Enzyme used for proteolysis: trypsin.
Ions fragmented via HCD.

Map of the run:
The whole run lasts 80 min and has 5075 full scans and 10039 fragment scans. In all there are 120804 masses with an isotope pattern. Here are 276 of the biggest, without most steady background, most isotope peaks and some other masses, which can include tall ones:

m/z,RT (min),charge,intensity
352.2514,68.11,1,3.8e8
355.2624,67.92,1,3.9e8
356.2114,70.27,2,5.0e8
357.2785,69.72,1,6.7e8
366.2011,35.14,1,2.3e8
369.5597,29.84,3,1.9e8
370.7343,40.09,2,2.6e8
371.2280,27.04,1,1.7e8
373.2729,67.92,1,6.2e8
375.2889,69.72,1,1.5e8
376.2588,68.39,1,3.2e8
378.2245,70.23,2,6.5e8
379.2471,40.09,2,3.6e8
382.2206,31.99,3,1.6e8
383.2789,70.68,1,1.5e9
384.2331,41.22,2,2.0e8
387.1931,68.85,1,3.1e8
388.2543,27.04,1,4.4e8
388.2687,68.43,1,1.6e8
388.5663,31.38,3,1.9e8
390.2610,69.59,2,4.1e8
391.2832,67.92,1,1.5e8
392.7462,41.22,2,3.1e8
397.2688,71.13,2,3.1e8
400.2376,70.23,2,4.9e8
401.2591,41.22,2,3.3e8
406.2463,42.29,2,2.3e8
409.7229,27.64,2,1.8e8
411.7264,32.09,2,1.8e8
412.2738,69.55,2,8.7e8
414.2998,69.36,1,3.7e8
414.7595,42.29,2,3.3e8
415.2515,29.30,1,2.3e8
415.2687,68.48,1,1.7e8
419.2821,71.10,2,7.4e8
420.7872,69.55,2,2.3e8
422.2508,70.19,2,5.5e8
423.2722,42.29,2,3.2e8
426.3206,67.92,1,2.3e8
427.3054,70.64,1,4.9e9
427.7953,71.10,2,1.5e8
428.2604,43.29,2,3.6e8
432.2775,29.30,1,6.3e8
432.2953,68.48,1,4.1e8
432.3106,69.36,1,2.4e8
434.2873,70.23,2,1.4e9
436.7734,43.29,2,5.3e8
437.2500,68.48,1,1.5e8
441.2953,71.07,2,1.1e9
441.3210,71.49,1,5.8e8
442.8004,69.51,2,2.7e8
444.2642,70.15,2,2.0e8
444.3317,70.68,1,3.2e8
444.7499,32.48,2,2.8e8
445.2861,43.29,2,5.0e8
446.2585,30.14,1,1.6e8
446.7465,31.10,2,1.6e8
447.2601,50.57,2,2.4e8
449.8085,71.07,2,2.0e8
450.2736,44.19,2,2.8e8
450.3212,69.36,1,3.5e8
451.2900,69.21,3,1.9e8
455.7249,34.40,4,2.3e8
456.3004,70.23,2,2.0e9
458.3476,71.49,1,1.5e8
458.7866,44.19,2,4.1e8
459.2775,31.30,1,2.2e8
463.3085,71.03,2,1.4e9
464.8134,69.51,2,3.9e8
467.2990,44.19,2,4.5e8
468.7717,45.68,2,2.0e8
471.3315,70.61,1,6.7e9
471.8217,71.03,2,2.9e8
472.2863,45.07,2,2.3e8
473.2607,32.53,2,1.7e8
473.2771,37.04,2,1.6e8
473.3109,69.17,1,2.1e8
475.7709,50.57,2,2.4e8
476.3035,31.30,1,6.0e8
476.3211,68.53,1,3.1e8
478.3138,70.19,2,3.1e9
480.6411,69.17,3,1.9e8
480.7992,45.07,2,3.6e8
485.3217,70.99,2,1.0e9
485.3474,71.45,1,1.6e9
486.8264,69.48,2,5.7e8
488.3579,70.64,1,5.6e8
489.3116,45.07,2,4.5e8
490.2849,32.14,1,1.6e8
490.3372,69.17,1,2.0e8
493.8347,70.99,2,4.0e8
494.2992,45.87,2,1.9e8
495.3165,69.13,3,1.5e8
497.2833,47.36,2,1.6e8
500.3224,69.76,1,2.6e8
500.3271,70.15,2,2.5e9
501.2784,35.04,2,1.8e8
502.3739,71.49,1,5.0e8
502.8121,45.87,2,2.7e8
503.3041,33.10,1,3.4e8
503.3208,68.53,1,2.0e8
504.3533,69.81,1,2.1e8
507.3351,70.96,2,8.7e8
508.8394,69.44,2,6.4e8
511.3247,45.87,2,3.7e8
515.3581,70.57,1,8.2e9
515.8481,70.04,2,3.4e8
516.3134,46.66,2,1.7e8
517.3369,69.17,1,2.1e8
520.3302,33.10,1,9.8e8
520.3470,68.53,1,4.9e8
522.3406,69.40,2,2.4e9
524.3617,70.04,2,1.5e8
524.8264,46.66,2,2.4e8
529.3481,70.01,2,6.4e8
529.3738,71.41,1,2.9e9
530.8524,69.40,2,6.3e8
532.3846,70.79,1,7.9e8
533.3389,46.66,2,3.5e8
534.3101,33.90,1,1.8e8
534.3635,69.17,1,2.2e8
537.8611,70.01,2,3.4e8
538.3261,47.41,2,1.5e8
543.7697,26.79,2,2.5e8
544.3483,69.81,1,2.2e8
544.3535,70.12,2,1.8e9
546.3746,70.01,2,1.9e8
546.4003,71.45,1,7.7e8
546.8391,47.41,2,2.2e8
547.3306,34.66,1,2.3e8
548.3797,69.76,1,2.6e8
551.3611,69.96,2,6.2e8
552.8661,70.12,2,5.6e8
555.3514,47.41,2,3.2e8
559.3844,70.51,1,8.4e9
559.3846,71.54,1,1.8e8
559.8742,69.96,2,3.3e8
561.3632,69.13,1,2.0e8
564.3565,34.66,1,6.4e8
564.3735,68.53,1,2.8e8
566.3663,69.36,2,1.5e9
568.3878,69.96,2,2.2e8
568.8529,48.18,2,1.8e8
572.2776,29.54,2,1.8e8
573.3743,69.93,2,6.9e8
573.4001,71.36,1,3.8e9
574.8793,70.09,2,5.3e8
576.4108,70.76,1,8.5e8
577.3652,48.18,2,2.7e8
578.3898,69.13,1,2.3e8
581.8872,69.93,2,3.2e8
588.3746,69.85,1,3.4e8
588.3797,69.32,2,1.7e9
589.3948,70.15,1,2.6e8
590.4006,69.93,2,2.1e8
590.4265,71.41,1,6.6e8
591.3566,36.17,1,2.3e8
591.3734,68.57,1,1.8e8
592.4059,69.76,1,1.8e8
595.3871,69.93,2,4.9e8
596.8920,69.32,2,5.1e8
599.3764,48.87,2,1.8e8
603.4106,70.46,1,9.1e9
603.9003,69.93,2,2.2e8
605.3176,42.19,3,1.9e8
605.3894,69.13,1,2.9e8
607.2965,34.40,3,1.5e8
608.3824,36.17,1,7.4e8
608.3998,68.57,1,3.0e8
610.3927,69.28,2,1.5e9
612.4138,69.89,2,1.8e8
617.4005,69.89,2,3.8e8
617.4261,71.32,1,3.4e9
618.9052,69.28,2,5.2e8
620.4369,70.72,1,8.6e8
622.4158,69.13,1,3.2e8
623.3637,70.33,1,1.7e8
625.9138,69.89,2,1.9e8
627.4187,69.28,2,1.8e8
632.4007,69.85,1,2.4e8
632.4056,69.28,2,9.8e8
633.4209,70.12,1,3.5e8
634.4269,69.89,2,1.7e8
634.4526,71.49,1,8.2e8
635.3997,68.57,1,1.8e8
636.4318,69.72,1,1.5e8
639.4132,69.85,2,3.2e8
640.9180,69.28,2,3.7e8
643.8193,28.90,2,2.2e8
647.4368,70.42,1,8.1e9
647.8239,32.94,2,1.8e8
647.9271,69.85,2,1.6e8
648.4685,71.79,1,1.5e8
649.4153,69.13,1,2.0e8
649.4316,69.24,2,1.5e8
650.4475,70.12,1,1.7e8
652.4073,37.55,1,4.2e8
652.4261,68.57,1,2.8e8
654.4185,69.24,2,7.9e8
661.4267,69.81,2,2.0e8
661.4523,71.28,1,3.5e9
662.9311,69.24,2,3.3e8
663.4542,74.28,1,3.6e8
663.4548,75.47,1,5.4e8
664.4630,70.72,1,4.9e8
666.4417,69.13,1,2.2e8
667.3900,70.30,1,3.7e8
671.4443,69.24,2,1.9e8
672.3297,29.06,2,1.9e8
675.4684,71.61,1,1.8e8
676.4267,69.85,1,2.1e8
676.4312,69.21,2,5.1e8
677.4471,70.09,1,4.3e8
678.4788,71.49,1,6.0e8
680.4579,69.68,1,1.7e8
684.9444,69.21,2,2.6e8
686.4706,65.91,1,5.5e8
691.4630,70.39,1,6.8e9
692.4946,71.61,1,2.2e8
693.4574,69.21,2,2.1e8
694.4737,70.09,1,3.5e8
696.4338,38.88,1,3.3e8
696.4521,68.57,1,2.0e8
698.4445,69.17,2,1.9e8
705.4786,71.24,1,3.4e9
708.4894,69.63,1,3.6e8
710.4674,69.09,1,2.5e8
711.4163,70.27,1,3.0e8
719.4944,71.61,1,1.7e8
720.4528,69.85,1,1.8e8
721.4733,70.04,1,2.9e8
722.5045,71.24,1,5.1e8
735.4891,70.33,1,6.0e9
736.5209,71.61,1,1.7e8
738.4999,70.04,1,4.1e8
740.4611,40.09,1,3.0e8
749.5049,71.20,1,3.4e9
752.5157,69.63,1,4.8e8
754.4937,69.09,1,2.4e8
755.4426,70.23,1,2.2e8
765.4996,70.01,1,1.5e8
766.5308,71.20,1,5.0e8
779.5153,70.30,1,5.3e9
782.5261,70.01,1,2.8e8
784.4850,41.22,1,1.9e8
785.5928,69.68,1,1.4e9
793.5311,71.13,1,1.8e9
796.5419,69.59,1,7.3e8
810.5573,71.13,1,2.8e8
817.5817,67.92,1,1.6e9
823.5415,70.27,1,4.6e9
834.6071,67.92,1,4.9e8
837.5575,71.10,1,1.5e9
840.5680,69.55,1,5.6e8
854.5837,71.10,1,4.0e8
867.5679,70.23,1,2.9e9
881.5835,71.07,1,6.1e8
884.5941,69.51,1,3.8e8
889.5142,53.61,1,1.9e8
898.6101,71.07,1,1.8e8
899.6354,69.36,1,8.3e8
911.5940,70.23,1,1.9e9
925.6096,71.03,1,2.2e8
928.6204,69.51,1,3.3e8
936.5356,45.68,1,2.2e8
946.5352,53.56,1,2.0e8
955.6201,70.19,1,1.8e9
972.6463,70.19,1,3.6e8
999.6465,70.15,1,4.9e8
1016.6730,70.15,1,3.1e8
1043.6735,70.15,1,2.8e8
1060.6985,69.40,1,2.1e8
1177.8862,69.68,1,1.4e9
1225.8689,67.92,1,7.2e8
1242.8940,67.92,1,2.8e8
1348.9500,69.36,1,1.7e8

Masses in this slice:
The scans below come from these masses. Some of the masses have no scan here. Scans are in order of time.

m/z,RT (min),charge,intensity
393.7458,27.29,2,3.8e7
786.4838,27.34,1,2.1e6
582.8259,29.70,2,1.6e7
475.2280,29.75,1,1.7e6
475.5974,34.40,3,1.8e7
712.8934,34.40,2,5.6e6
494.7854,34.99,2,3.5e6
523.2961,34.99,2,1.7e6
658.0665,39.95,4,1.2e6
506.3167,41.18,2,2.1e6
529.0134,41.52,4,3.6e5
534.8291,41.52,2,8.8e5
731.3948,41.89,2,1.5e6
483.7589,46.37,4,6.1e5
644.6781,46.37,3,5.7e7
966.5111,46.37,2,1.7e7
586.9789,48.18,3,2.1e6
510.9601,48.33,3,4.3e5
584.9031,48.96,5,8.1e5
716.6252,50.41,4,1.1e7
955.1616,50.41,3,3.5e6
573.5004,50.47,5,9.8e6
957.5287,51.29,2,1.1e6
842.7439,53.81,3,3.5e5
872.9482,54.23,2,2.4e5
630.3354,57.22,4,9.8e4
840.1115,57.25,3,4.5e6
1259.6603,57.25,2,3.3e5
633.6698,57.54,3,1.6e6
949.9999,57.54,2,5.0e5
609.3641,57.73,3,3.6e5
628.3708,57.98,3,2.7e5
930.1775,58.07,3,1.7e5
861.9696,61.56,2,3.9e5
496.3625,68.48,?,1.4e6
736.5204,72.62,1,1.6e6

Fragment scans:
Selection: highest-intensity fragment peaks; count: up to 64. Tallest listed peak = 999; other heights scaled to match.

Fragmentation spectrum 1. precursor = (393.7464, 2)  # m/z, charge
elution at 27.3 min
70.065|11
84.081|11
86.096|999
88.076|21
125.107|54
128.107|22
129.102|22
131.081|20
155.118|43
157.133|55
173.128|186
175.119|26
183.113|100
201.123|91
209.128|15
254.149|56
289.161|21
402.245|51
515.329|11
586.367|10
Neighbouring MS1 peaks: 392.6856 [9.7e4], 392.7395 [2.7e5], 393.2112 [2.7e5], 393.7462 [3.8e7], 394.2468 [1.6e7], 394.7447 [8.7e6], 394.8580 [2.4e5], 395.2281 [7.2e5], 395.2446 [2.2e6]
Ranked matches: {"LSAILNR": "99%"}
Fragment matches: 86.096 (imm. L/I), 173.128 (a2), 175.119 (y1), 183.113 (b2-H2O), 201.123 (b2), 254.149 (b3-H2O), 289.161 (y2), 402.245 (y3), 515.329 (y4), 586.367 (y5)

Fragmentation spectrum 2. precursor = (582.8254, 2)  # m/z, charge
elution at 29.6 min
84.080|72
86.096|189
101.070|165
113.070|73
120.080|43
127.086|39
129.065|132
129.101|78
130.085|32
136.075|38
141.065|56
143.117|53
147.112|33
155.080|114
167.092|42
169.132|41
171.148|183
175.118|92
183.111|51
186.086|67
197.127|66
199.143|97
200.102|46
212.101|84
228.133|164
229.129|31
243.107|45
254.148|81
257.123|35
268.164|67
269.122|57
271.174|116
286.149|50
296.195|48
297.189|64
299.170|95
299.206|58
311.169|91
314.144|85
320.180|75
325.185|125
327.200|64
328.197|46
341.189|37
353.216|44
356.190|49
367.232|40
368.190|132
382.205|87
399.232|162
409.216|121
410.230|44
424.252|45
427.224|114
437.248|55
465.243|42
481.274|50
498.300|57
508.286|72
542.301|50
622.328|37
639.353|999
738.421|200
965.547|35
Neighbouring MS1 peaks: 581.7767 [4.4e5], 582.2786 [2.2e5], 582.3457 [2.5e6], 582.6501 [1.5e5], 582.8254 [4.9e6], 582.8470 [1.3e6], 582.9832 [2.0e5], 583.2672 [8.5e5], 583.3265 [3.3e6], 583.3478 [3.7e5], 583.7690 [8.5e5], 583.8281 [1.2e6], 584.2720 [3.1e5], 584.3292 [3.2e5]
Ranked matches: {"GAAGGLVPGGPGVR": "99%"}
Fragment matches: 86.096 (imm. L/I), 101.070 (a2), 127.086 (internal PG-CO), 129.065 (b2), 155.080 (internal PG), 169.132 (internal VP-CO), 175.118 (y1), 186.086 (internal AGG), 197.127 (internal VP), 200.102 (b3), 212.101 (internal PGG), 228.133 (internal GGL), 229.129 (a4), 254.148 (internal VPG), 257.123 (b4), 269.122 (internal GGPG), 286.149 (a5), 299.170 (internal AGGL), 311.169 (internal VPGG), 314.144 (b5), 320.180 (y7(2+)), 327.200 (internal GGLV), 367.232 (internal GLVP), 399.232 (a6), 409.216 (b6-H2O), 427.224 (b6), 465.243 (internal PGGPGV), 508.286 (b7-H2O), 542.301 (y6), 622.328 (y7-NH3), 639.353 (y7), 738.421 (y8), 965.547 (y11)

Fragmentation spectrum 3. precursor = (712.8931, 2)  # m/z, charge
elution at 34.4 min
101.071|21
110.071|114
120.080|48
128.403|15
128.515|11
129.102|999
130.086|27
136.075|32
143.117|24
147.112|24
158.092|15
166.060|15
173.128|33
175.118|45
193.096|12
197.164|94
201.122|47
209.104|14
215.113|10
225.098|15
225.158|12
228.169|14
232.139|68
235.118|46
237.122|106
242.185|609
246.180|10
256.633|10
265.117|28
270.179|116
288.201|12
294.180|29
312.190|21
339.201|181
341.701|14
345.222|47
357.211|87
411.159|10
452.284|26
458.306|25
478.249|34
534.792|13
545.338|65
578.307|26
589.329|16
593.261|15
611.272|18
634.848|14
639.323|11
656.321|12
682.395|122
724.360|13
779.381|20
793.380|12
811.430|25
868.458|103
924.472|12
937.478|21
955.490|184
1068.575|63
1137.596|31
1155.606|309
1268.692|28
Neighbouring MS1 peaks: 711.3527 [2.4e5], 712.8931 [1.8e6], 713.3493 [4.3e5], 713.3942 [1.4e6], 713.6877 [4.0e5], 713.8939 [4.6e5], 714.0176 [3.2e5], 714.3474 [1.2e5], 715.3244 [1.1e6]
Ranked matches: {"[+57.0215]-VISLSGEHSIIGR": "85%"}
Fragment matches: 110.071 (imm. H), 129.102 (a1), 158.092 (y1-NH3), 173.128 (internal IS-CO), 175.118 (y1), 201.122 (internal IS), 215.113 (y2-NH3), 225.098 (internal HS), 232.139 (y2), 242.185 (a2), 270.179 (b2), 339.201 (b3-H2O), 341.701 (y6(2+)), 345.222 (y3), 357.211 (b3), 411.159 (internal SGEH), 452.284 (b4-H2O), 458.306 (y4), 478.249 (y9(2+)), 534.792 (y10(2+)), 545.338 (y5), 578.307 (y11(2+)), 634.848 (y12(2+)), 682.395 (y6), 811.430 (y7), 868.458 (y8), 937.478 (y9-H2O), 955.490 (y9), 1068.575 (y10), 1137.596 (y11-H2O), 1155.606 (y11), 1268.692 (y12)

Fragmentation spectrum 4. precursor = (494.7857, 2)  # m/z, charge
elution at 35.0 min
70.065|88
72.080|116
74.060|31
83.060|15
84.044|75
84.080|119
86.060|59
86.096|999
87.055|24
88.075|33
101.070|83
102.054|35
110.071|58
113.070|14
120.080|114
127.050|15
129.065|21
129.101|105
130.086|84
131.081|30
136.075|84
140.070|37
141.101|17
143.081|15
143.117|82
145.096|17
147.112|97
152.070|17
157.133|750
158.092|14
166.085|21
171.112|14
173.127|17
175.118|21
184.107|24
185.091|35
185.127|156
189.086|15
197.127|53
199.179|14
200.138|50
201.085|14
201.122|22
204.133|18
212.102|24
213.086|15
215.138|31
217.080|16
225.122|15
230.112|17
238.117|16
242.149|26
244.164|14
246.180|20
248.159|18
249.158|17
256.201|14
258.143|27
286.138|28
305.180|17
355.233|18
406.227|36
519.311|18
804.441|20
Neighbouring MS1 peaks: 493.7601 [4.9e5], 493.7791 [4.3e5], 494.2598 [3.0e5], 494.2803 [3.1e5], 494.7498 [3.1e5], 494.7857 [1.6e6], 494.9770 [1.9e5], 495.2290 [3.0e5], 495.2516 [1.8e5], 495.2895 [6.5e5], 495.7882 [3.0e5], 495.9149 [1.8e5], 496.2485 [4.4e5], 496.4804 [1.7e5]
Ranked matches: {"ALGDLISATK": "98%"}
Fragment matches: 74.060 (imm. T), 84.080 (imm. K-NH3), 86.096 (imm. L/I), 129.101 (y1-H2O), 130.086 (y1-NH3), 143.117 (internal LG-CO), 147.112 (y1), 157.133 (a2), 171.112 (internal LG), 173.127 (internal IS-CO), 185.127 (b2), 201.122 (internal IS), 242.149 (b3), 248.159 (y2), 286.138 (internal LGD), 406.227 (y4), 519.311 (y5), 804.441 (y8)

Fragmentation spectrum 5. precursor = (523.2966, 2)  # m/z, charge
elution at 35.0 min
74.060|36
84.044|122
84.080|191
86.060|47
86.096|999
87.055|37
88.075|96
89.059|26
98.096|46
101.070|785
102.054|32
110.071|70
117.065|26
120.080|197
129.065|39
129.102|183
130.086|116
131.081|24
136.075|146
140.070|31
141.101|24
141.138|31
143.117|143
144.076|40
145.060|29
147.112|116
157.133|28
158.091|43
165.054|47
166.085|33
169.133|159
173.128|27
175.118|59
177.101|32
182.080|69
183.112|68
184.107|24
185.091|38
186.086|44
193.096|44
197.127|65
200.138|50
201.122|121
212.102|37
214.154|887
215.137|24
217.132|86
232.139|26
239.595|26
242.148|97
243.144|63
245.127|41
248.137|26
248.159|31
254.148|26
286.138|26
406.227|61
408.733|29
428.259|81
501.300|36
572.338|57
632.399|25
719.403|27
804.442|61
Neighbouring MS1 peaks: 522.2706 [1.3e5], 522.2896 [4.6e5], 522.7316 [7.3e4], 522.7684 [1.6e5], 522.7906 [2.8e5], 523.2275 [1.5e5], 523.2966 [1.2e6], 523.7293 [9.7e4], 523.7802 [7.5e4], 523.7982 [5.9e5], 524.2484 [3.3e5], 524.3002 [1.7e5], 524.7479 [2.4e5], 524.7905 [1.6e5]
Against scan 4, this peptide measures about 57.02 Da heavier. The peaks in common include that scan's y1, y2, y4 and y8. Shifted by that mass: that scan's b2 to 242.148.
Ranked matches: {"[+57.0215]-ALGDLISATK": "70%"}
Fragment matches: 74.060 (imm. T), 84.080 (imm. K-NH3), 86.096 (imm. L/I), 101.070 (a1), 129.065 (b1), 129.102 (y1-H2O), 130.086 (y1-NH3), 147.112 (y1), 173.128 (internal IS-CO), 183.112 (internal IS-H2O), 201.122 (internal IS), 214.154 (a2), 242.148 (b2), 248.159 (y2), 286.138 (internal LGD), 406.227 (y4), 501.300 (y5-H2O), 632.399 (y6), 804.442 (y8)

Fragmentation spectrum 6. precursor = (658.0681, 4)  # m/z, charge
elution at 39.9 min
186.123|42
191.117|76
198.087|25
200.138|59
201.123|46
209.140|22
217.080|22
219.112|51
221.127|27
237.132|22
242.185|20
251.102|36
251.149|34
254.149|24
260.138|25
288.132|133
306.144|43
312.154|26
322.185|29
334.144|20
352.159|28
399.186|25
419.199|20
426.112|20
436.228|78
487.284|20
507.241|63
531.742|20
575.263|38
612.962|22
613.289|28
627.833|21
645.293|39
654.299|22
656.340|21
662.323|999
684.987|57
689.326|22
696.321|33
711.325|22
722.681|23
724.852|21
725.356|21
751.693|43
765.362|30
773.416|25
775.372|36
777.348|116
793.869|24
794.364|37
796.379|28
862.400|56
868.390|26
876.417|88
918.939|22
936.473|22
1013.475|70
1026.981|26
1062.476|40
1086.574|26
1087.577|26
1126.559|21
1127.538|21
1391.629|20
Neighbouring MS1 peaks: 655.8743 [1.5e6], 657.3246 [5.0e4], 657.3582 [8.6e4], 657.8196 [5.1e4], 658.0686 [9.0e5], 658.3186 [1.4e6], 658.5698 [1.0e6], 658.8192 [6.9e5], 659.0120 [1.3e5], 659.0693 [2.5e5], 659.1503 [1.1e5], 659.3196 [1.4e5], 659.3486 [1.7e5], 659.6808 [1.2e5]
Ranked matches: {"GTFASLSELH[+57.0215]C[+57.0215]DKLHVDPENFR": "50%", "GTFASLSELHC[+57.0215]DK[+57.0215]LHVDPENFR": "10%", "GTFASLSELHC[+57.0215]D[+57.0215]KLHVDPENFR": "10%"}
Positional isomers that this scan does not fully resolve.
Fragment matches, taking the likeliest candidate: 191.117 (internal FA-CO), 201.123 (internal SL), 209.140 (internal HV-CO), 217.080 (internal SE), 219.112 (internal FA), 237.132 (internal HV), 242.185 (internal KL), 251.149 (internal LH), 288.132 (b3-H2O), 306.144 (b3), 312.154 (internal VDP), 322.185 (y2), 352.159 (internal HVD), 419.199 (y3-NH3), 436.228 (y3), 507.241 (y8(2+)), 575.263 (y13(3+)), 612.962 (y14(3+)), 627.833 (y10(2+)), 645.293 (y5-NH3), 662.323 (y5), 684.987 (y16(3+)), 722.681 (y17(3+)), 751.693 (y18(3+)), 765.362 (y12(2+)), 775.372 (y19(3+)), 777.348 (y6), 862.400 (y13(2+)), 876.417 (y7), 918.939 (y14(2+)), 1013.475 (y8), 1026.981 (y16(2+)), 1126.559 (y9)

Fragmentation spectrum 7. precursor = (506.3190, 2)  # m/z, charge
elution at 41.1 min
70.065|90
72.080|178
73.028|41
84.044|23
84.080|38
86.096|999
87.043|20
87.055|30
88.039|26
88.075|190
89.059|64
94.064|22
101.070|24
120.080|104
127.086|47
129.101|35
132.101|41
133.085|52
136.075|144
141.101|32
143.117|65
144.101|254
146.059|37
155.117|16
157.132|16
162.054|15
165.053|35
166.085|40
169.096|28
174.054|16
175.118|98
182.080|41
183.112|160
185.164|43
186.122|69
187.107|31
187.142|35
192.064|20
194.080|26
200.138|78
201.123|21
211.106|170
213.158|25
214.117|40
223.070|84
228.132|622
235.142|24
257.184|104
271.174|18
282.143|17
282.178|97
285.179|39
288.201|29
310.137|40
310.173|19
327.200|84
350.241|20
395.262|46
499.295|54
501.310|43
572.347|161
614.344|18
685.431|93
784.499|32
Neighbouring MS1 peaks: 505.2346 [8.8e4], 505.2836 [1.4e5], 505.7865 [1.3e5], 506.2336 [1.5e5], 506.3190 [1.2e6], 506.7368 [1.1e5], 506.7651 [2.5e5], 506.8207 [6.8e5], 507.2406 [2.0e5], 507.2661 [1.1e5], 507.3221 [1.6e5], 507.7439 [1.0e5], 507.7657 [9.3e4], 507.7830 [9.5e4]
Ranked matches: {"LNVLANVIR": "99%"}
Fragment matches: 72.080 (imm. V), 86.096 (imm. L/I), 87.055 (imm. N), 175.118 (y1), 185.164 (internal VL-CO), 186.122 (internal NV-CO), 200.138 (a2), 211.106 (b2-NH3), 213.158 (internal VL), 214.117 (internal NV), 228.132 (b2), 271.174 (y2-NH3), 288.201 (y2), 310.173 (b3-NH3), 327.200 (b3), 501.310 (y4), 572.347 (y5), 685.431 (y6), 784.499 (y7)

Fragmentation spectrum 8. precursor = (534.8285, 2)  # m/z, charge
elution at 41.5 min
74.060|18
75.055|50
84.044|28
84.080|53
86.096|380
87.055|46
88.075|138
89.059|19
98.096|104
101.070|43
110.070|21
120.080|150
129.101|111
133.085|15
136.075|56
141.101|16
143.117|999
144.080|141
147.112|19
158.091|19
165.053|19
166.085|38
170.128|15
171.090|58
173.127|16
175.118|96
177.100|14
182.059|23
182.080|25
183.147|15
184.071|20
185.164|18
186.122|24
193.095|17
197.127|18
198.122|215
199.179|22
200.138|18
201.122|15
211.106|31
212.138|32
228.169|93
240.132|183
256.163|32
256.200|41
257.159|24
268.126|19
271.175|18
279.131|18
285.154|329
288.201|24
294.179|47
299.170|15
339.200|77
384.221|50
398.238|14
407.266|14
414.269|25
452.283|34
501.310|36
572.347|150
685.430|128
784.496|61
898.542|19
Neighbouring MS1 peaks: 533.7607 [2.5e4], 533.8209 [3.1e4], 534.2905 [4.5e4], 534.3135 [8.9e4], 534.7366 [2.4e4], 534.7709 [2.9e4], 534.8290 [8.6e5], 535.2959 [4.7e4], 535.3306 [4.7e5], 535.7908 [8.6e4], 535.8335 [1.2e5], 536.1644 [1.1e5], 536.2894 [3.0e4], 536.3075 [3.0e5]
Relative to scan 7, this peptide measures about 57.02 Da heavier. Recurring here: that scan's y1, y2, y4, y5, y6 and y7. Moved by the same mass: that scan's b2 to 285.154, b3 to 384.221.
Ranked matches: {"[+57.0215]-LNVLANVIR": "85%"}
Fragment matches: 86.096 (imm. L/I), 87.055 (imm. N), 143.117 (a1), 158.091 (y1-NH3), 175.118 (y1), 257.159 (a2), 268.126 (b2-NH3), 271.175 (y2-NH3), 285.154 (b2), 288.201 (y2), 299.170 (internal LAN), 384.221 (b3), 398.238 (internal NVLA), 501.310 (y4), 572.347 (y5), 685.430 (y6), 784.496 (y7), 898.542 (y8)

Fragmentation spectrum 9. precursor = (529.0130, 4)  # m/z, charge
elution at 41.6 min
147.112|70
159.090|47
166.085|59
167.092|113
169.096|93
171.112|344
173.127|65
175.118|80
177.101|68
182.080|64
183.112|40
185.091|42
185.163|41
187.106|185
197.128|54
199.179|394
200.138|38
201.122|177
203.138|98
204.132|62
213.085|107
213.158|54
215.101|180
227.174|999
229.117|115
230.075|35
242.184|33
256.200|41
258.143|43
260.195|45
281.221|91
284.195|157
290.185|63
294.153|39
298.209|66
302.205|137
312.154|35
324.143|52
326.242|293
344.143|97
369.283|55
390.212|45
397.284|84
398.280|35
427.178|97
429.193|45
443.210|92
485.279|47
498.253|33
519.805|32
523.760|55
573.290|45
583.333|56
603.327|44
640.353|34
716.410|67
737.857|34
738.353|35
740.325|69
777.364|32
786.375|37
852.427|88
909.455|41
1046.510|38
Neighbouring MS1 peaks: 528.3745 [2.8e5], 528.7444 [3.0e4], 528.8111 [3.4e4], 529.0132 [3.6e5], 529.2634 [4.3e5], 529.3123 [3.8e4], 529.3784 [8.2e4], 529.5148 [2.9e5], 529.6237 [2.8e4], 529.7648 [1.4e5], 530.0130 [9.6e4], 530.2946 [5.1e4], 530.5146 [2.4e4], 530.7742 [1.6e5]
Ranked matches: {"VDIDVPDVDVHGPDWH[+57.0215]LK": "55%", "VDIDVPDVDVHGPD[+57.0215]WHLK": "10%"}
Positional isomers that this scan does not fully resolve.
Fragment matches, taking the likeliest candidate: 147.112 (y1), 159.090 (imm. W), 187.106 (a2), 215.101 (b2), 242.184 (y2-H2O), 260.195 (y2), 443.210 (b4), 523.760 (y8(2+)), 573.290 (y9(2+)), 640.353 (y4), 737.857 (y12(2+)), 738.353 (y5-NH3), 777.364 (y13-H2O(2+)), 786.375 (y13(2+)), 852.427 (y6), 909.455 (y7), 1046.510 (y8)

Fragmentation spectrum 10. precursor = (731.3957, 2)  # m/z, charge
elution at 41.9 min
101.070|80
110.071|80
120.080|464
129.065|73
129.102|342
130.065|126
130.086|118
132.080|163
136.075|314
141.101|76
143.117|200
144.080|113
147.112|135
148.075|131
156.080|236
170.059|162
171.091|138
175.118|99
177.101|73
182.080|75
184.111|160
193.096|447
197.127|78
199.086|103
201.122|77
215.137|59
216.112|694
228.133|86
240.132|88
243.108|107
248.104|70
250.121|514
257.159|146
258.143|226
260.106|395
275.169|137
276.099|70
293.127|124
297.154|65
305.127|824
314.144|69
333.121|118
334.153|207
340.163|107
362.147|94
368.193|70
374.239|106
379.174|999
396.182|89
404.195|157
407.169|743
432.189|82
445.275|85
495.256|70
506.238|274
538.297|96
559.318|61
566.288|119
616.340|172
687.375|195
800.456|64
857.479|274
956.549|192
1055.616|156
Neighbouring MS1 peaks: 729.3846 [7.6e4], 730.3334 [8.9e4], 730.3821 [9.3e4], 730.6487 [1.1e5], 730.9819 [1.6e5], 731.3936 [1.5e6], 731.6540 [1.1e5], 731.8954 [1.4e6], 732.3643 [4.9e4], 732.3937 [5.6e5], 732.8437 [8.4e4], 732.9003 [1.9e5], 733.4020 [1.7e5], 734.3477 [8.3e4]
Ranked matches: {"[+57.0215]-WYVVGLAGNAVQK": "70%"}
Fragment matches: 101.070 (imm. Q), 129.065 (internal AG), 129.102 (y1-H2O), 130.086 (y1-NH3), 136.075 (imm. Y), 147.112 (y1), 216.112 (a1), 228.133 (internal VQ), 243.108 (internal AGN), 257.159 (y2-H2O), 258.143 (y2-NH3), 275.169 (y2), 314.144 (internal AGNA), 374.239 (y3), 379.174 (a2), 407.169 (b2), 445.275 (y4), 506.238 (b3), 559.318 (y5), 616.340 (y6), 687.375 (y7), 800.456 (y8), 857.479 (y9), 956.549 (y10), 1055.616 (y11)

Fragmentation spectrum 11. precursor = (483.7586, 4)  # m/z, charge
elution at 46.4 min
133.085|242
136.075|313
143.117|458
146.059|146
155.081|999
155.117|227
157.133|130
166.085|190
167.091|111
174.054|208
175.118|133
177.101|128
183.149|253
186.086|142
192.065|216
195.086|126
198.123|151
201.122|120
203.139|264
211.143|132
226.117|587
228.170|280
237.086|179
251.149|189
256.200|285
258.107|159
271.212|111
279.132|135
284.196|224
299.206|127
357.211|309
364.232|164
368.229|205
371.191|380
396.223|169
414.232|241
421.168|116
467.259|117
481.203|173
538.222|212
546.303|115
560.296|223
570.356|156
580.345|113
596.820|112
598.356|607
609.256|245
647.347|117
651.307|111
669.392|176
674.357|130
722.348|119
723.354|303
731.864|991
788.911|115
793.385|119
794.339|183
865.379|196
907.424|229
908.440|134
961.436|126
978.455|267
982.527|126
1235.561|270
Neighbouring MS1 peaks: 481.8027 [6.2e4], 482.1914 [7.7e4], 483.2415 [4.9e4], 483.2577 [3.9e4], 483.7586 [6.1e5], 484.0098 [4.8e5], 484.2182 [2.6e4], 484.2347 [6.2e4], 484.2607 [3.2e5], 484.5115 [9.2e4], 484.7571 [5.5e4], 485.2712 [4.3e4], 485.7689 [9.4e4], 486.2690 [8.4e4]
Ranked matches: {"KVADALANAAGHLDDLPGAL": "99%"}
Fragment matches: 203.139 (y2), 211.143 (b2-NH3), 226.117 (internal PGA), 228.170 (b2), 258.107 (internal ADA), 271.212 (a3), 299.206 (b3), 357.211 (y4), 371.191 (internal ADAL), 396.223 (b4-H2O), 414.232 (b4), 467.259 (b5-H2O), 481.203 (internal HLDD), 560.296 (b12(2+)), 570.356 (a6), 580.345 (b6-H2O), 598.356 (b6), 669.392 (b7), 674.357 (b14(2+)), 723.354 (b15-NH3(2+)), 731.864 (b15(2+)), 982.527 (b11)

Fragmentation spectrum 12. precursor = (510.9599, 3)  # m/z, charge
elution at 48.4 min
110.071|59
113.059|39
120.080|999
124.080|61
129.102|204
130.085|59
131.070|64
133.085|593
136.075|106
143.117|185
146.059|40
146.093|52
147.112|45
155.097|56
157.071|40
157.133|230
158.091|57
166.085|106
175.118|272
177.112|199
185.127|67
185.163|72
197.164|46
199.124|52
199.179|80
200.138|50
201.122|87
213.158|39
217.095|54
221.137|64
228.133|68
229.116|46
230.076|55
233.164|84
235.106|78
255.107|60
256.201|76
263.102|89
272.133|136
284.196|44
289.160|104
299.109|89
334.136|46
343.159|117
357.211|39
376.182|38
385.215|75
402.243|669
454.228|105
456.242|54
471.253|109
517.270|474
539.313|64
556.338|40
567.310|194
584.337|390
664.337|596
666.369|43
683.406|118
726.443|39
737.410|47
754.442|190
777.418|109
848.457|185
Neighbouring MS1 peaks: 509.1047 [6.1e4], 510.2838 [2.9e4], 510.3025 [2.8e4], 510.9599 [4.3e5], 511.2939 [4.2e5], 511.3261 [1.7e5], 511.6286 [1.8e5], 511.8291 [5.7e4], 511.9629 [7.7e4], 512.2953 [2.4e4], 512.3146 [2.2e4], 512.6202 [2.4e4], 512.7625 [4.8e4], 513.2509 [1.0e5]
Ranked matches: {"KLDNLVAIFDINR": "99%"}
Fragment matches: 120.080 (imm. F), 157.133 (internal AI-CO), 158.091 (y1-NH3), 175.118 (y1), 185.127 (internal AI), 185.163 (internal LV-CO), 200.138 (internal NL-CO), 201.122 (internal LD-CO), 213.158 (internal LV), 228.133 (internal NL), 229.116 (internal LD), 230.076 (internal DN), 235.106 (internal FD-CO), 263.102 (internal FD), 272.133 (y2-NH3), 284.196 (internal LVA), 289.160 (y2), 343.159 (internal LDN), 357.211 (b3), 376.182 (internal IFD), 385.215 (y3-NH3), 402.243 (y3), 454.228 (b4-NH3), 456.242 (internal LDNL), 471.253 (b4), 517.270 (y4), 556.338 (a5), 567.310 (b5-NH3), 584.337 (b5), 664.337 (y5), 683.406 (b6), 726.443 (a7), 737.410 (b7-NH3), 754.442 (b7), 777.418 (y6), 848.457 (y7)

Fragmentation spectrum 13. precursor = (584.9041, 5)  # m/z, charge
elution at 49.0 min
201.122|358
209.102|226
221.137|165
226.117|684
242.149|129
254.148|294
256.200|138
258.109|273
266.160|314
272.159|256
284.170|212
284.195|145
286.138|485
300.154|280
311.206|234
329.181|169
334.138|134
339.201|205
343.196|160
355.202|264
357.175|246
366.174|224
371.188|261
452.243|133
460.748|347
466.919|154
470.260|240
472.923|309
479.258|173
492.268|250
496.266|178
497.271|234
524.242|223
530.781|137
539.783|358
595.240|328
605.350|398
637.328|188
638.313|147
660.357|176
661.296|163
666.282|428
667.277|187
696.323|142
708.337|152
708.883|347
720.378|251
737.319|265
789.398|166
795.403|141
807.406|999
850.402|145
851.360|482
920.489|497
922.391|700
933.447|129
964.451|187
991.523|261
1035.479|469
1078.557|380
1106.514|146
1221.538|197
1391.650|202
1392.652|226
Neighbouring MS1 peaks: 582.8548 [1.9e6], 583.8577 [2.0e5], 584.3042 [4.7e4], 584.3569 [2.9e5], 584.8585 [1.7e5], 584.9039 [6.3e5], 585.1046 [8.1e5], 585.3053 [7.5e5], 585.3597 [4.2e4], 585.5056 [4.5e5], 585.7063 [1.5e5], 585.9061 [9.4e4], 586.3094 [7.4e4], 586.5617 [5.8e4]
Ranked matches: {"VADALANAAGH[+57.0215]LDDLPGALSALSDLHAHK": "55%", "VADALANAAGHLD[+57.0215]DLPGALSALSDLHAHK": "5%", "VADALANAAGHLDD[+57.0215]LPGALSALSDLHAHK": "5%"}
Positional isomers that this scan does not fully resolve.
Fragment matches, taking the likeliest candidate: 201.122 (internal LS), 209.102 (internal HA), 226.117 (internal PGA), 242.149 (internal GAL), 254.148 (internal ALS-H2O), 258.109 (internal ADA), 266.160 (y2-H2O), 272.159 (internal ALS), 284.170 (y2), 286.138 (b3), 300.154 (internal DAL), 329.181 (a4), 339.201 (internal LPGA), 343.196 (internal ALSA), 355.202 (y3), 357.175 (b4), 366.174 (internal DLH), 371.188 (internal ADAL), 452.243 (b5-H2O), 460.748 (y8(2+)), 470.260 (b5), 472.923 (y14(3+)), 492.268 (y4), 496.266 (y9(2+)), 497.271 (internal PGALSA), 530.781 (y10-H2O(2+)), 539.783 (y10(2+)), 605.350 (y5), 637.328 (b7-H2O), 638.313 (b7-NH3), 660.357 (y13(2+)), 696.323 (b14(2+)), 708.883 (y14(2+)), 720.378 (y6), 789.398 (y7-H2O), 807.406 (y7), 920.489 (y8), 991.523 (y9), 1078.557 (y10), 1391.650 (b14), 1392.652 (b14 iso1)

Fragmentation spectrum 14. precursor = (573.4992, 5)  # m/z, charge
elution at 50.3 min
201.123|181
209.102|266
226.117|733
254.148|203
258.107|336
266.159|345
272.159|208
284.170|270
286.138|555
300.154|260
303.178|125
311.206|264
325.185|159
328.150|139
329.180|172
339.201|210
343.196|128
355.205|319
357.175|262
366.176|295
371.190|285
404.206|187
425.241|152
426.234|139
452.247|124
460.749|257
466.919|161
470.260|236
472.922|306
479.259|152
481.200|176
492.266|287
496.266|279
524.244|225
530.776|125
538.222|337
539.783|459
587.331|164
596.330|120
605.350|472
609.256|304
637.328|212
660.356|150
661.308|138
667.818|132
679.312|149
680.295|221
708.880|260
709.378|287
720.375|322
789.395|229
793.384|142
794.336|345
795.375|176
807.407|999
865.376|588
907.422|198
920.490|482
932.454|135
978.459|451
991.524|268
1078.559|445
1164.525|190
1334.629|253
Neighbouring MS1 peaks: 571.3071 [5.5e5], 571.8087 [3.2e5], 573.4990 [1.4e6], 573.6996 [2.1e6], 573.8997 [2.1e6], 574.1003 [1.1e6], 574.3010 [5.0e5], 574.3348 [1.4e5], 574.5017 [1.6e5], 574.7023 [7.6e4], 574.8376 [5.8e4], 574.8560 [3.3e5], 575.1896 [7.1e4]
Ranked matches: {"VADALANAAGHLDDLPGALSALSDLHAHK": "99%"}
Fragment matches: 201.123 (internal LS), 209.102 (internal HA), 226.117 (internal PGA), 254.148 (internal ALS-H2O), 258.107 (internal ADA), 266.159 (y2-H2O), 272.159 (internal ALS), 284.170 (y2), 286.138 (b3), 300.154 (internal DAL), 303.178 (y5(2+)), 329.180 (a4), 339.201 (internal LPGA), 343.196 (internal ALSA), 355.205 (y3), 357.175 (b4), 366.176 (internal HLD), 371.190 (internal ADAL), 404.206 (y7(2+)), 426.234 (internal PGALS), 452.247 (b5-H2O), 460.749 (y8(2+)), 470.260 (b5), 472.922 (y14(3+)), 481.200 (internal HLDD), 492.266 (y4), 496.266 (y9(2+)), 530.776 (y10-H2O(2+)), 539.783 (y10(2+)), 596.330 (y11(2+)), 605.350 (y5), 637.328 (b7-H2O), 660.356 (y13(2+)), 667.818 (b14(2+)), 708.880 (y14(2+)), 709.378 (y14(2+) iso1), 720.375 (y6), 789.395 (y7-H2O), 807.407 (y7), 920.490 (y8), 991.524 (y9), 1078.559 (y10), 1334.629 (b14)

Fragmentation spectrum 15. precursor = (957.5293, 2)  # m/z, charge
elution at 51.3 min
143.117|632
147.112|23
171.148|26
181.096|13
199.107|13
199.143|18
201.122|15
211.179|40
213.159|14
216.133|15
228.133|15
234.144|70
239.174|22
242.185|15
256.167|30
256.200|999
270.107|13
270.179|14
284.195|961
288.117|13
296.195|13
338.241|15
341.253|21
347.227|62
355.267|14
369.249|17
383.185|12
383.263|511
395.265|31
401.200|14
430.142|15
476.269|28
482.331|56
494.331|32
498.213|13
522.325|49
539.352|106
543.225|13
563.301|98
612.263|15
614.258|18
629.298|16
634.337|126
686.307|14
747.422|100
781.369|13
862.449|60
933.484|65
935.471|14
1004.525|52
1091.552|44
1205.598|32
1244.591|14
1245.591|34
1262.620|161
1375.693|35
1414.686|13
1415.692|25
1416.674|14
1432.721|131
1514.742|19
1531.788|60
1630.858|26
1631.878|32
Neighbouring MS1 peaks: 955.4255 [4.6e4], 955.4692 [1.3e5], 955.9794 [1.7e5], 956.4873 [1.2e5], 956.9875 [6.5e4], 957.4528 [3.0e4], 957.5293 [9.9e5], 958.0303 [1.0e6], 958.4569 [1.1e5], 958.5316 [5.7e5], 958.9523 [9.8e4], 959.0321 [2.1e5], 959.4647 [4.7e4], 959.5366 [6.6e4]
Ranked matches: {"[+57.0215]-ILVVGIGNSAADIASELSK": "70%"}
Fragment matches: 143.117 (a1), 147.112 (y1), 171.148 (internal VV-CO), 199.143 (internal VV), 201.122 (internal LS), 213.159 (internal LV), 216.133 (y2-H2O), 228.133 (internal GIG), 234.144 (y2), 256.167 (internal VVG), 256.200 (a2), 270.107 (internal ASE-H2O), 270.179 (internal VGI), 284.195 (b2), 288.117 (internal ASE), 347.227 (y3), 355.267 (a3), 369.249 (internal LVVG), 383.263 (b3), 401.200 (internal IASE), 476.269 (y4), 482.331 (b4), 539.352 (b5), 563.301 (y5), 634.337 (y6), 747.422 (y7), 862.449 (y8), 933.484 (y9), 1004.525 (y10), 1091.552 (y11), 1205.598 (y12), 1245.591 (y13-NH3), 1262.620 (y13), 1375.693 (y14), 1415.692 (y15-NH3), 1432.721 (y15), 1531.788 (y16), 1630.858 (y17)

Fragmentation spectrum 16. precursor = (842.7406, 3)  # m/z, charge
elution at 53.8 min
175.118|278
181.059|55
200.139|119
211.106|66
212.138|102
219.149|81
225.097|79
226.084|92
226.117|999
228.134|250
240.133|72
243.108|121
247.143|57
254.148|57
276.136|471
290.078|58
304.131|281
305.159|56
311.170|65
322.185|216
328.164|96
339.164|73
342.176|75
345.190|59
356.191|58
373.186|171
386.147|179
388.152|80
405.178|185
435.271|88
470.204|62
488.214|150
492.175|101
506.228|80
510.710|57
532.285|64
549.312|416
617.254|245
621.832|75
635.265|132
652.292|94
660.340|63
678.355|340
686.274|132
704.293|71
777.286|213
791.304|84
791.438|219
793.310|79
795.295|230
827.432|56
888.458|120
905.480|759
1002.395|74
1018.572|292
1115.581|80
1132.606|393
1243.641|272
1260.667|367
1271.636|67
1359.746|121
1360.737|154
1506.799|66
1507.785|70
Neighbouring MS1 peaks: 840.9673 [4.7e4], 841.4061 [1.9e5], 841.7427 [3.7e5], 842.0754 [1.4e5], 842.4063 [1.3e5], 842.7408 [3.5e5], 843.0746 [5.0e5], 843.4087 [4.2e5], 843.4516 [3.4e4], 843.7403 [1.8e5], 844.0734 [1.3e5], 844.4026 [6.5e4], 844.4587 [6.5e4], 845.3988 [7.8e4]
Ranked matches: {"[+57.0215]-M[+15.9949]VTTEC[+57.0215]PQFVQNINIENLFR": "75%"}
Fragment matches: 175.118 (y1), 200.139 (internal VQ-CO), 219.149 (internal FV-CO), 226.117 (internal PQ), 228.134 (internal VQ), 240.133 (b2-CH4SO), 243.108 (internal QN), 247.143 (internal FV), 276.136 (a2), 290.078 (internal EC[+57.0215]), 304.131 (b2), 305.159 (y2-NH3), 322.185 (y2), 342.176 (internal VQN), 356.191 (internal QNI), 373.186 (internal PQF), 386.147 (internal C[+57.0215]PQ), 405.178 (b3), 435.271 (y3), 488.214 (b4-H2O), 492.175 (internal TTEC[+57.0215]), 506.228 (b4), 532.285 (y4-NH3), 549.312 (y4), 617.254 (b5-H2O), 621.832 (y10-H2O(2+)), 635.265 (b5), 660.340 (y5-H2O), 678.355 (y5), 777.286 (b6-H2O), 791.438 (y6), 795.295 (b6), 888.458 (y7-NH3), 905.480 (y7), 1002.395 (b8-H2O), 1018.572 (y8), 1115.581 (y9-NH3), 1132.606 (y9), 1243.641 (y10-NH3), 1260.667 (y10), 1506.799 (y12)

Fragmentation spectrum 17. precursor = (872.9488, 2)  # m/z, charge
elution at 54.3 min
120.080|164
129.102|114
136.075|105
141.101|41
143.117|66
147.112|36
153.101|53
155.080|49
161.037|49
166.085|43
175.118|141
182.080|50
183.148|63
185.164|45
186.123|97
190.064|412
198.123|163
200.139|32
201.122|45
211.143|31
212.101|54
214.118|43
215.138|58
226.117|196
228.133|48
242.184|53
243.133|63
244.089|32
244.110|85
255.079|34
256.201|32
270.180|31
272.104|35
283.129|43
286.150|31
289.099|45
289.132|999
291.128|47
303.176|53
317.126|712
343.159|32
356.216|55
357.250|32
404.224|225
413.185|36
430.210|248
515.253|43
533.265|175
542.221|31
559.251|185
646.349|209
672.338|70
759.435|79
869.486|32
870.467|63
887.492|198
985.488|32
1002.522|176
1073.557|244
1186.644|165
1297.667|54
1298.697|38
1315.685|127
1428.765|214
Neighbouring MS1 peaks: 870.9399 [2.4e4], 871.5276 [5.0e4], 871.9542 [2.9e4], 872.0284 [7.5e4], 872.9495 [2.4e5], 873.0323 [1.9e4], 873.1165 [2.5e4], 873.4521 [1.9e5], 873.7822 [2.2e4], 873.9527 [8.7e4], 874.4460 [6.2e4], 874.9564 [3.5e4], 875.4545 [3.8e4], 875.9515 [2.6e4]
Ranked matches: {"[+57.0215]-C[+57.0215]VLELADQILETQR": "60%"}
Fragment matches: 175.118 (y1), 190.064 (a1), 215.138 (internal LE-CO), 243.133 (internal LE), 286.150 (y2-NH3), 289.132 (a2), 303.176 (y2), 317.126 (b2), 356.216 (internal LEL), 404.224 (y3), 430.210 (b3), 515.253 (y4-H2O), 533.265 (y4), 559.251 (b4), 646.349 (y5), 672.338 (b5), 759.435 (y6), 869.486 (y7-H2O), 870.467 (y7-NH3), 887.492 (y7), 985.488 (y8-NH3), 1002.522 (y8), 1073.557 (y9), 1186.644 (y10), 1297.667 (y11-H2O), 1315.685 (y11), 1428.765 (y12)

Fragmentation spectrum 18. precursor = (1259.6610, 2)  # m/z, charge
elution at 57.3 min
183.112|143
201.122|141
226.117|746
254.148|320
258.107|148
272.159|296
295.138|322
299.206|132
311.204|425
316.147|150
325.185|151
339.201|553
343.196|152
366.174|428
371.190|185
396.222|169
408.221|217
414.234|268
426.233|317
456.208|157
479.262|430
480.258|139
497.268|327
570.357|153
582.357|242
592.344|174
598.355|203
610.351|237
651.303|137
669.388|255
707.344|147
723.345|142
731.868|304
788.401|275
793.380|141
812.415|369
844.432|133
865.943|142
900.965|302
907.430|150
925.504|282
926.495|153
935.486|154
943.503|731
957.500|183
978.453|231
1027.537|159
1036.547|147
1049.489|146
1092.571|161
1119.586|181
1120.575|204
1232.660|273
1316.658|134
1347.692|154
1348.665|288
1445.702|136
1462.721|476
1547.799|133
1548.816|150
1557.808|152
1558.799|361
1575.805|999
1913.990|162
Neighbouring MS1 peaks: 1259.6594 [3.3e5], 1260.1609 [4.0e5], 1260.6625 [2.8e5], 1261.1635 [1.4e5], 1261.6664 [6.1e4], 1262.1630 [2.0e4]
Against scan 11, this peptide measures about 586.30 Da heavier. The peaks in common include scan 11's b3, b4, b6, b7 and b15(2+). Shifted by that mass: scan 11's y4 to 943.503 (y10 here).
Ranked matches: {"KVADALANAAGHLDDLPGALSALSDL": "99%"}
Fragment matches: 183.112 (internal LS-H2O), 201.122 (internal LS), 226.117 (internal PGA), 254.148 (internal ALS-H2O), 258.107 (internal ADA), 272.159 (internal ALS), 299.206 (b3), 316.147 (y3-H2O), 339.201 (internal LPGA), 343.196 (internal ALSA), 366.174 (internal HLD), 371.190 (internal ADAL), 396.222 (b4-H2O), 414.234 (b4), 426.233 (internal PGALS), 497.268 (internal PGALSA), 570.357 (a6), 598.355 (b6), 669.388 (b7), 723.345 (b15-NH3(2+)), 731.868 (b15(2+)), 788.401 (b16(2+)), 900.965 (b19(2+)), 925.504 (b10), 943.503 (y10), 957.500 (b20(2+)), 1027.537 (b22-H2O(2+)), 1036.547 (b22(2+)), 1119.586 (b12), 1232.660 (b13), 1347.692 (b14), 1445.702 (b15-NH3), 1462.721 (b15), 1547.799 (a16), 1557.808 (b16-H2O), 1575.805 (b16), 1913.990 (b20)

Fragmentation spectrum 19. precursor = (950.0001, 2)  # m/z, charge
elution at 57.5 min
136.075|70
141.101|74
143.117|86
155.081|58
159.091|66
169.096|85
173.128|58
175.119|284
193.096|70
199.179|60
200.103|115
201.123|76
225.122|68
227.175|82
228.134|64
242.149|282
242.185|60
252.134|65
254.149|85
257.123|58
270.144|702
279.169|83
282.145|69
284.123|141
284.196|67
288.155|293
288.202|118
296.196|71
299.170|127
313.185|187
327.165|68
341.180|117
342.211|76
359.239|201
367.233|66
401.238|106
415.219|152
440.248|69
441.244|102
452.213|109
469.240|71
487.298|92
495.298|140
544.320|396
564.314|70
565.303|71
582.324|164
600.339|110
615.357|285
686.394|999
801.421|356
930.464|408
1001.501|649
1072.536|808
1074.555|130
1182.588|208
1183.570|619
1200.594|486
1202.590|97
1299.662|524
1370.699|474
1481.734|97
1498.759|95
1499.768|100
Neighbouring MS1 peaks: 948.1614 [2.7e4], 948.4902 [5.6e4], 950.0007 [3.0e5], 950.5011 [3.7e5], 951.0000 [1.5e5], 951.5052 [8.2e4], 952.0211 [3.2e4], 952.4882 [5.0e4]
Ranked matches: {"SSILQAVQAAEDAAGQALR": "99%"}
Fragment matches: 173.128 (internal SI-CO), 175.119 (y1), 199.179 (internal IL-CO), 200.103 (internal QA), 201.123 (internal SI), 227.175 (internal IL), 228.134 (internal VQ), 242.149 (internal LQ), 257.123 (internal AGQ), 270.144 (b3-H2O), 288.155 (b3), 288.202 (y2), 299.170 (internal QAV), 313.185 (internal LQA), 342.211 (y3-NH3), 359.239 (y3), 401.238 (b4), 487.298 (y4), 544.320 (y5), 582.324 (b6-H2O), 600.339 (b6), 615.357 (y6), 686.394 (y7), 801.421 (y8), 930.464 (y9), 1001.501 (y10), 1072.536 (y11), 1182.588 (y12-H2O), 1183.570 (y12-NH3), 1200.594 (y12), 1299.662 (y13), 1370.699 (y14), 1481.734 (y15-NH3), 1498.759 (y15), 1499.768 (y15 iso1)

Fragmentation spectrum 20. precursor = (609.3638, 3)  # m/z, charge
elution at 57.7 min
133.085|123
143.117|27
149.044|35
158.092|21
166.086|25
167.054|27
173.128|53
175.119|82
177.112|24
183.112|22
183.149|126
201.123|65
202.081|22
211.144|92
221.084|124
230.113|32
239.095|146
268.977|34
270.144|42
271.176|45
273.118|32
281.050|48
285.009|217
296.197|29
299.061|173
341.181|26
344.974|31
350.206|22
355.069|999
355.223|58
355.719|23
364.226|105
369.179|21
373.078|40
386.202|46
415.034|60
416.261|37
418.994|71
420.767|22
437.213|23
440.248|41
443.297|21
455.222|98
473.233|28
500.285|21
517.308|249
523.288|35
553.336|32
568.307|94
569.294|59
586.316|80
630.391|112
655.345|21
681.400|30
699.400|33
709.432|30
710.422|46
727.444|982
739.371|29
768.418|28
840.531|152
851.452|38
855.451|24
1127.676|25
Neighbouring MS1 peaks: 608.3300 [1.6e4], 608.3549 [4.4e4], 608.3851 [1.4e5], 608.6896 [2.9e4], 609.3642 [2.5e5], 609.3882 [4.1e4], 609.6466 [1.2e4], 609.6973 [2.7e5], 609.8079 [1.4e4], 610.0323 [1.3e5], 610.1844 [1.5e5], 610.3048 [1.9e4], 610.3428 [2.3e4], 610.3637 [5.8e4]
Ranked matches: {"LSLSNAISTVLPLTQLR": "99%"}
Fragment matches: 158.092 (y1-NH3), 173.128 (a2), 175.119 (y1), 183.112 (b2-H2O), 183.149 (internal LP-CO), 201.123 (b2), 202.081 (internal SN), 211.144 (internal LP), 230.113 (internal TQ), 271.176 (y2-NH3), 273.118 (internal SNA), 296.197 (b3-H2O), 355.223 (y6-H2O(2+)), 364.226 (y6(2+)), 386.202 (internal LSNA), 416.261 (y3), 420.767 (y7(2+)), 440.248 (internal PLTQ), 500.285 (y4-NH3), 517.308 (y4), 553.336 (internal PLTQL), 568.307 (b6-H2O), 569.294 (b6-NH3), 586.316 (b6), 630.391 (y5), 699.400 (b7), 709.432 (y6-H2O), 710.422 (y6-NH3), 727.444 (y6), 768.418 (b8-H2O), 840.531 (y7), 1127.676 (y10)

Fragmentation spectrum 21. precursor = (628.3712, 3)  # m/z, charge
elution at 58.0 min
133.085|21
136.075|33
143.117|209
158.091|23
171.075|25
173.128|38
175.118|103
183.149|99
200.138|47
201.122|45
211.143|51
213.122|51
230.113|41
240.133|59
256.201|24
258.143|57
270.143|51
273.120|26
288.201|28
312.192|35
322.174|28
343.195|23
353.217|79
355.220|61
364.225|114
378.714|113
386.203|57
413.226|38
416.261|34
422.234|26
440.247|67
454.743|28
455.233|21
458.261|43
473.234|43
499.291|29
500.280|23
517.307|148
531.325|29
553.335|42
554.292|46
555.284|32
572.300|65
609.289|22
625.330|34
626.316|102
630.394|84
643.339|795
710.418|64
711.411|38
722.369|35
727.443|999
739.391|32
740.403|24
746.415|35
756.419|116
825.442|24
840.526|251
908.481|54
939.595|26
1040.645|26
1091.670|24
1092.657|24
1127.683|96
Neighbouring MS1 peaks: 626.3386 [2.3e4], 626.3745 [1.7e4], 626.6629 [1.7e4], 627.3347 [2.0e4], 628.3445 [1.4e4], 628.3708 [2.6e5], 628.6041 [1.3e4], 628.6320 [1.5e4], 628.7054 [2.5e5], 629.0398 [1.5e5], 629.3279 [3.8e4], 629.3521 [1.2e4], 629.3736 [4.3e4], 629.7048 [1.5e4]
Compared with scan 20, the neutral mass is about 57.02 Da heavier. Recurring here: scan 20's y1, y3, y4, y5, y6, y6(2+), y7 and y10. Shifted by that mass: that scan's b2 to 258.143, b6 to 643.339, b7 to 756.419.
Ranked matches: {"[+57.0215]-LSLSNAISTVLPLTQLR": "70%"}
Fragment matches: 143.117 (a1), 158.091 (y1-NH3), 173.128 (internal SL-CO), 175.118 (y1), 183.149 (internal LP-CO), 201.122 (internal SL), 211.143 (internal LP), 230.113 (internal TQ), 240.133 (b2-H2O), 258.143 (b2), 273.120 (internal SNA), 288.201 (y2), 312.192 (internal PLT), 343.195 (internal LTQ), 353.217 (b3-H2O), 355.220 (y6-H2O(2+)), 364.225 (y6(2+)), 386.203 (internal LSNA), 416.261 (y3), 440.247 (b4-H2O), 458.261 (b4), 499.291 (y4-H2O), 500.280 (y4-NH3), 517.307 (y4), 553.335 (internal PLTQL), 554.292 (b5-H2O), 555.284 (b5-NH3), 572.300 (b5), 625.330 (b6-H2O), 626.316 (b6-NH3), 630.394 (y5), 643.339 (b6), 710.418 (y6-NH3), 727.443 (y6), 739.391 (b7-NH3), 756.419 (b7), 825.442 (b8-H2O), 840.526 (y7), 939.595 (y8), 1040.645 (y9), 1127.683 (y10)

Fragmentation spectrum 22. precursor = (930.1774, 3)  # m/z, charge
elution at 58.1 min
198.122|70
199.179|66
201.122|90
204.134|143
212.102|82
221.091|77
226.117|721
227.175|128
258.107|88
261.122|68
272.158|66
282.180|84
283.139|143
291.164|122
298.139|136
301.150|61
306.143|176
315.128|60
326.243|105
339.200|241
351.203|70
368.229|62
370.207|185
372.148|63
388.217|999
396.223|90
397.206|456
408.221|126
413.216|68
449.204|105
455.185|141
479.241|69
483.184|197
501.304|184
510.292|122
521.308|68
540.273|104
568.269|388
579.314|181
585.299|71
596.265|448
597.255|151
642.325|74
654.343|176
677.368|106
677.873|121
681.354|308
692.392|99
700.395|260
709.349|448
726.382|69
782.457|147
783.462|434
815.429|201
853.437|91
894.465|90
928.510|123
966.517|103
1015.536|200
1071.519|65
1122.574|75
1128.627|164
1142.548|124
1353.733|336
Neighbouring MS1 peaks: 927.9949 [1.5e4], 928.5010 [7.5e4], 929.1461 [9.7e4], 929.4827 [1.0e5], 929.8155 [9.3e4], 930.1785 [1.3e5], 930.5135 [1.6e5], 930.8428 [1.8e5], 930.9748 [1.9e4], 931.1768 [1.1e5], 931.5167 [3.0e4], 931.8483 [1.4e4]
Ranked matches: {"[+57.0215]-GAGEAGLLPALDLSIPQLSLDAQLPSGK": "20%", "GAGE[+57.0215]AGLLPALDLSIPQLSLDAQLPSGK": "10%"}
Positional isomers that this scan does not fully resolve.
Fragment matches, taking the likeliest candidate: 204.134 (y2), 258.107 (internal AGE), 282.180 (internal LPA), 291.164 (y3), 315.128 (internal DAQ), 339.200 (internal IPQ), 370.207 (y4-H2O), 372.148 (b4), 388.217 (y4), 397.206 (internal PALD), 408.221 (y8(2+)), 501.304 (y5), 510.292 (internal PALDL), 654.343 (internal PQLSLD), 677.368 (y13(2+)), 677.873 (y13(2+) iso1), 700.395 (y7), 726.382 (b8), 815.429 (y8), 894.465 (b10), 928.510 (y9), 1015.536 (y10), 1122.574 (b12), 1128.627 (y11), 1353.733 (y13)

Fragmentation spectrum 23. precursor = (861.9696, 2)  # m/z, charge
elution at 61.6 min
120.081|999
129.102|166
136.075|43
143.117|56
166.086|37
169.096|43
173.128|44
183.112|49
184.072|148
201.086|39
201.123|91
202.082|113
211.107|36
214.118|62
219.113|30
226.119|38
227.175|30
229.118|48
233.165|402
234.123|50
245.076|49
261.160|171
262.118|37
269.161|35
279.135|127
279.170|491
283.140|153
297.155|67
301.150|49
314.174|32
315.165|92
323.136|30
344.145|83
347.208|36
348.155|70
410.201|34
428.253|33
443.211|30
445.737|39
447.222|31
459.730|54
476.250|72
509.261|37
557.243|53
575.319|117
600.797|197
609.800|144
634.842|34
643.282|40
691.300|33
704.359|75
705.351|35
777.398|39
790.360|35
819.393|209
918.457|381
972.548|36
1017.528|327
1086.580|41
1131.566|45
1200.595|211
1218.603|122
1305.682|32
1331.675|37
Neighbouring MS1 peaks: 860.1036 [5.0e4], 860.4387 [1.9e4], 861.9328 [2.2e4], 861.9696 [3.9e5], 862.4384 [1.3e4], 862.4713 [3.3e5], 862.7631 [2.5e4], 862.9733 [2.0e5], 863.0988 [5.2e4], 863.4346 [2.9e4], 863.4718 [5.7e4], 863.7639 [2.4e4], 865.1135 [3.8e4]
Ranked matches: {"KFAEVEDVVNSILFL": "99%"}
Fragment matches: 120.081 (imm. F), 173.128 (internal SI-CO), 183.112 (internal SI-H2O), 184.072 (internal NS-H2O), 201.086 (internal AE), 201.123 (internal SI), 202.082 (internal NS), 211.107 (internal EV-H2O), 214.118 (internal VN), 219.113 (internal FA), 227.175 (internal IL), 229.118 (internal EV), 245.076 (internal ED), 261.160 (y2-H2O), 279.170 (y2), 283.140 (internal VNS-H2O), 297.155 (internal NSI-H2O), 301.150 (internal VNS), 315.165 (internal NSI), 344.145 (internal VED), 347.208 (b3), 348.155 (internal FAE), 410.201 (b7(2+)), 428.253 (internal NSIL), 443.211 (internal VEDV), 447.222 (internal FAEV), 459.730 (b8(2+)), 476.250 (b4), 509.261 (b9(2+)), 575.319 (b5), 600.797 (b11-H2O(2+)), 609.800 (b11(2+)), 704.359 (b6), 819.393 (b7), 918.457 (b8), 1017.528 (b9), 1131.566 (b10), 1200.595 (b11-H2O), 1218.603 (b11), 1331.675 (b12)

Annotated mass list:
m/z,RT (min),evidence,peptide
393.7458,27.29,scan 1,LSAILNR
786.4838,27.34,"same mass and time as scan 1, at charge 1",LSAILNR
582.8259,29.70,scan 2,GAAGGLVPGGPGVR
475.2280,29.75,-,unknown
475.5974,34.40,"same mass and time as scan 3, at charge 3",[+57.0215]-VISLSGEHSIIGR
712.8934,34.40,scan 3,[+57.0215]-VISLSGEHSIIGR
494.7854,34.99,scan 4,ALGDLISATK
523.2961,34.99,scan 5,[+57.0215]-ALGDLISATK (uncertain)
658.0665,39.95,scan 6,GTFASLSELH[+57.0215]C[+57.0215]DKLHVDPENFR (uncertain)
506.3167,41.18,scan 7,LNVLANVIR
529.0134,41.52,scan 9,VDIDVPDVDVHGPDWH[+57.0215]LK (uncertain)
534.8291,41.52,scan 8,[+57.0215]-LNVLANVIR
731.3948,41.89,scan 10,[+57.0215]-WYVVGLAGNAVQK (uncertain)
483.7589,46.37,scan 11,KVADALANAAGHLDDLPGAL
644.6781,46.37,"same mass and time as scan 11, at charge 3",KVADALANAAGHLDDLPGAL
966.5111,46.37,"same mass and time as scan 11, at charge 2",KVADALANAAGHLDDLPGAL
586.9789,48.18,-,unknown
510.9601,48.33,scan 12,KLDNLVAIFDINR
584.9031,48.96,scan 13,VADALANAAGH[+57.0215]LDDLPGALSALSDLHAHK (uncertain)
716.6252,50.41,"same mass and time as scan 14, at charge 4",VADALANAAGHLDDLPGALSALSDLHAHK
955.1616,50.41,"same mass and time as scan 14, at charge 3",VADALANAAGHLDDLPGALSALSDLHAHK
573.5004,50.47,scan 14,VADALANAAGHLDDLPGALSALSDLHAHK
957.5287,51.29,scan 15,[+57.0215]-ILVVGIGNSAADIASELSK (uncertain)
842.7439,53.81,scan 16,[+57.0215]-M[+15.9949]VTTEC[+57.0215]PQFVQNINIENLFR (uncertain)
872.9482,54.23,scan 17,[+57.0215]-C[+57.0215]VLELADQILETQR (uncertain)
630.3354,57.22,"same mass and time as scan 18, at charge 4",KVADALANAAGHLDDLPGALSALSDL
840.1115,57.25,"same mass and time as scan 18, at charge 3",KVADALANAAGHLDDLPGALSALSDL
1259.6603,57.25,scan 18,KVADALANAAGHLDDLPGALSALSDL
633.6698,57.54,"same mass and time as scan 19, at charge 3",SSILQAVQAAEDAAGQALR
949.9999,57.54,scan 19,SSILQAVQAAEDAAGQALR
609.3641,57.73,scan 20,LSLSNAISTVLPLTQLR
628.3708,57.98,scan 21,[+57.0215]-LSLSNAISTVLPLTQLR (uncertain)
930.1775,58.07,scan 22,[+57.0215]-GAGEAGLLPALDLSIPQLSLDAQLPSGK (only a guess)
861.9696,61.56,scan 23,KFAEVEDVVNSILFL
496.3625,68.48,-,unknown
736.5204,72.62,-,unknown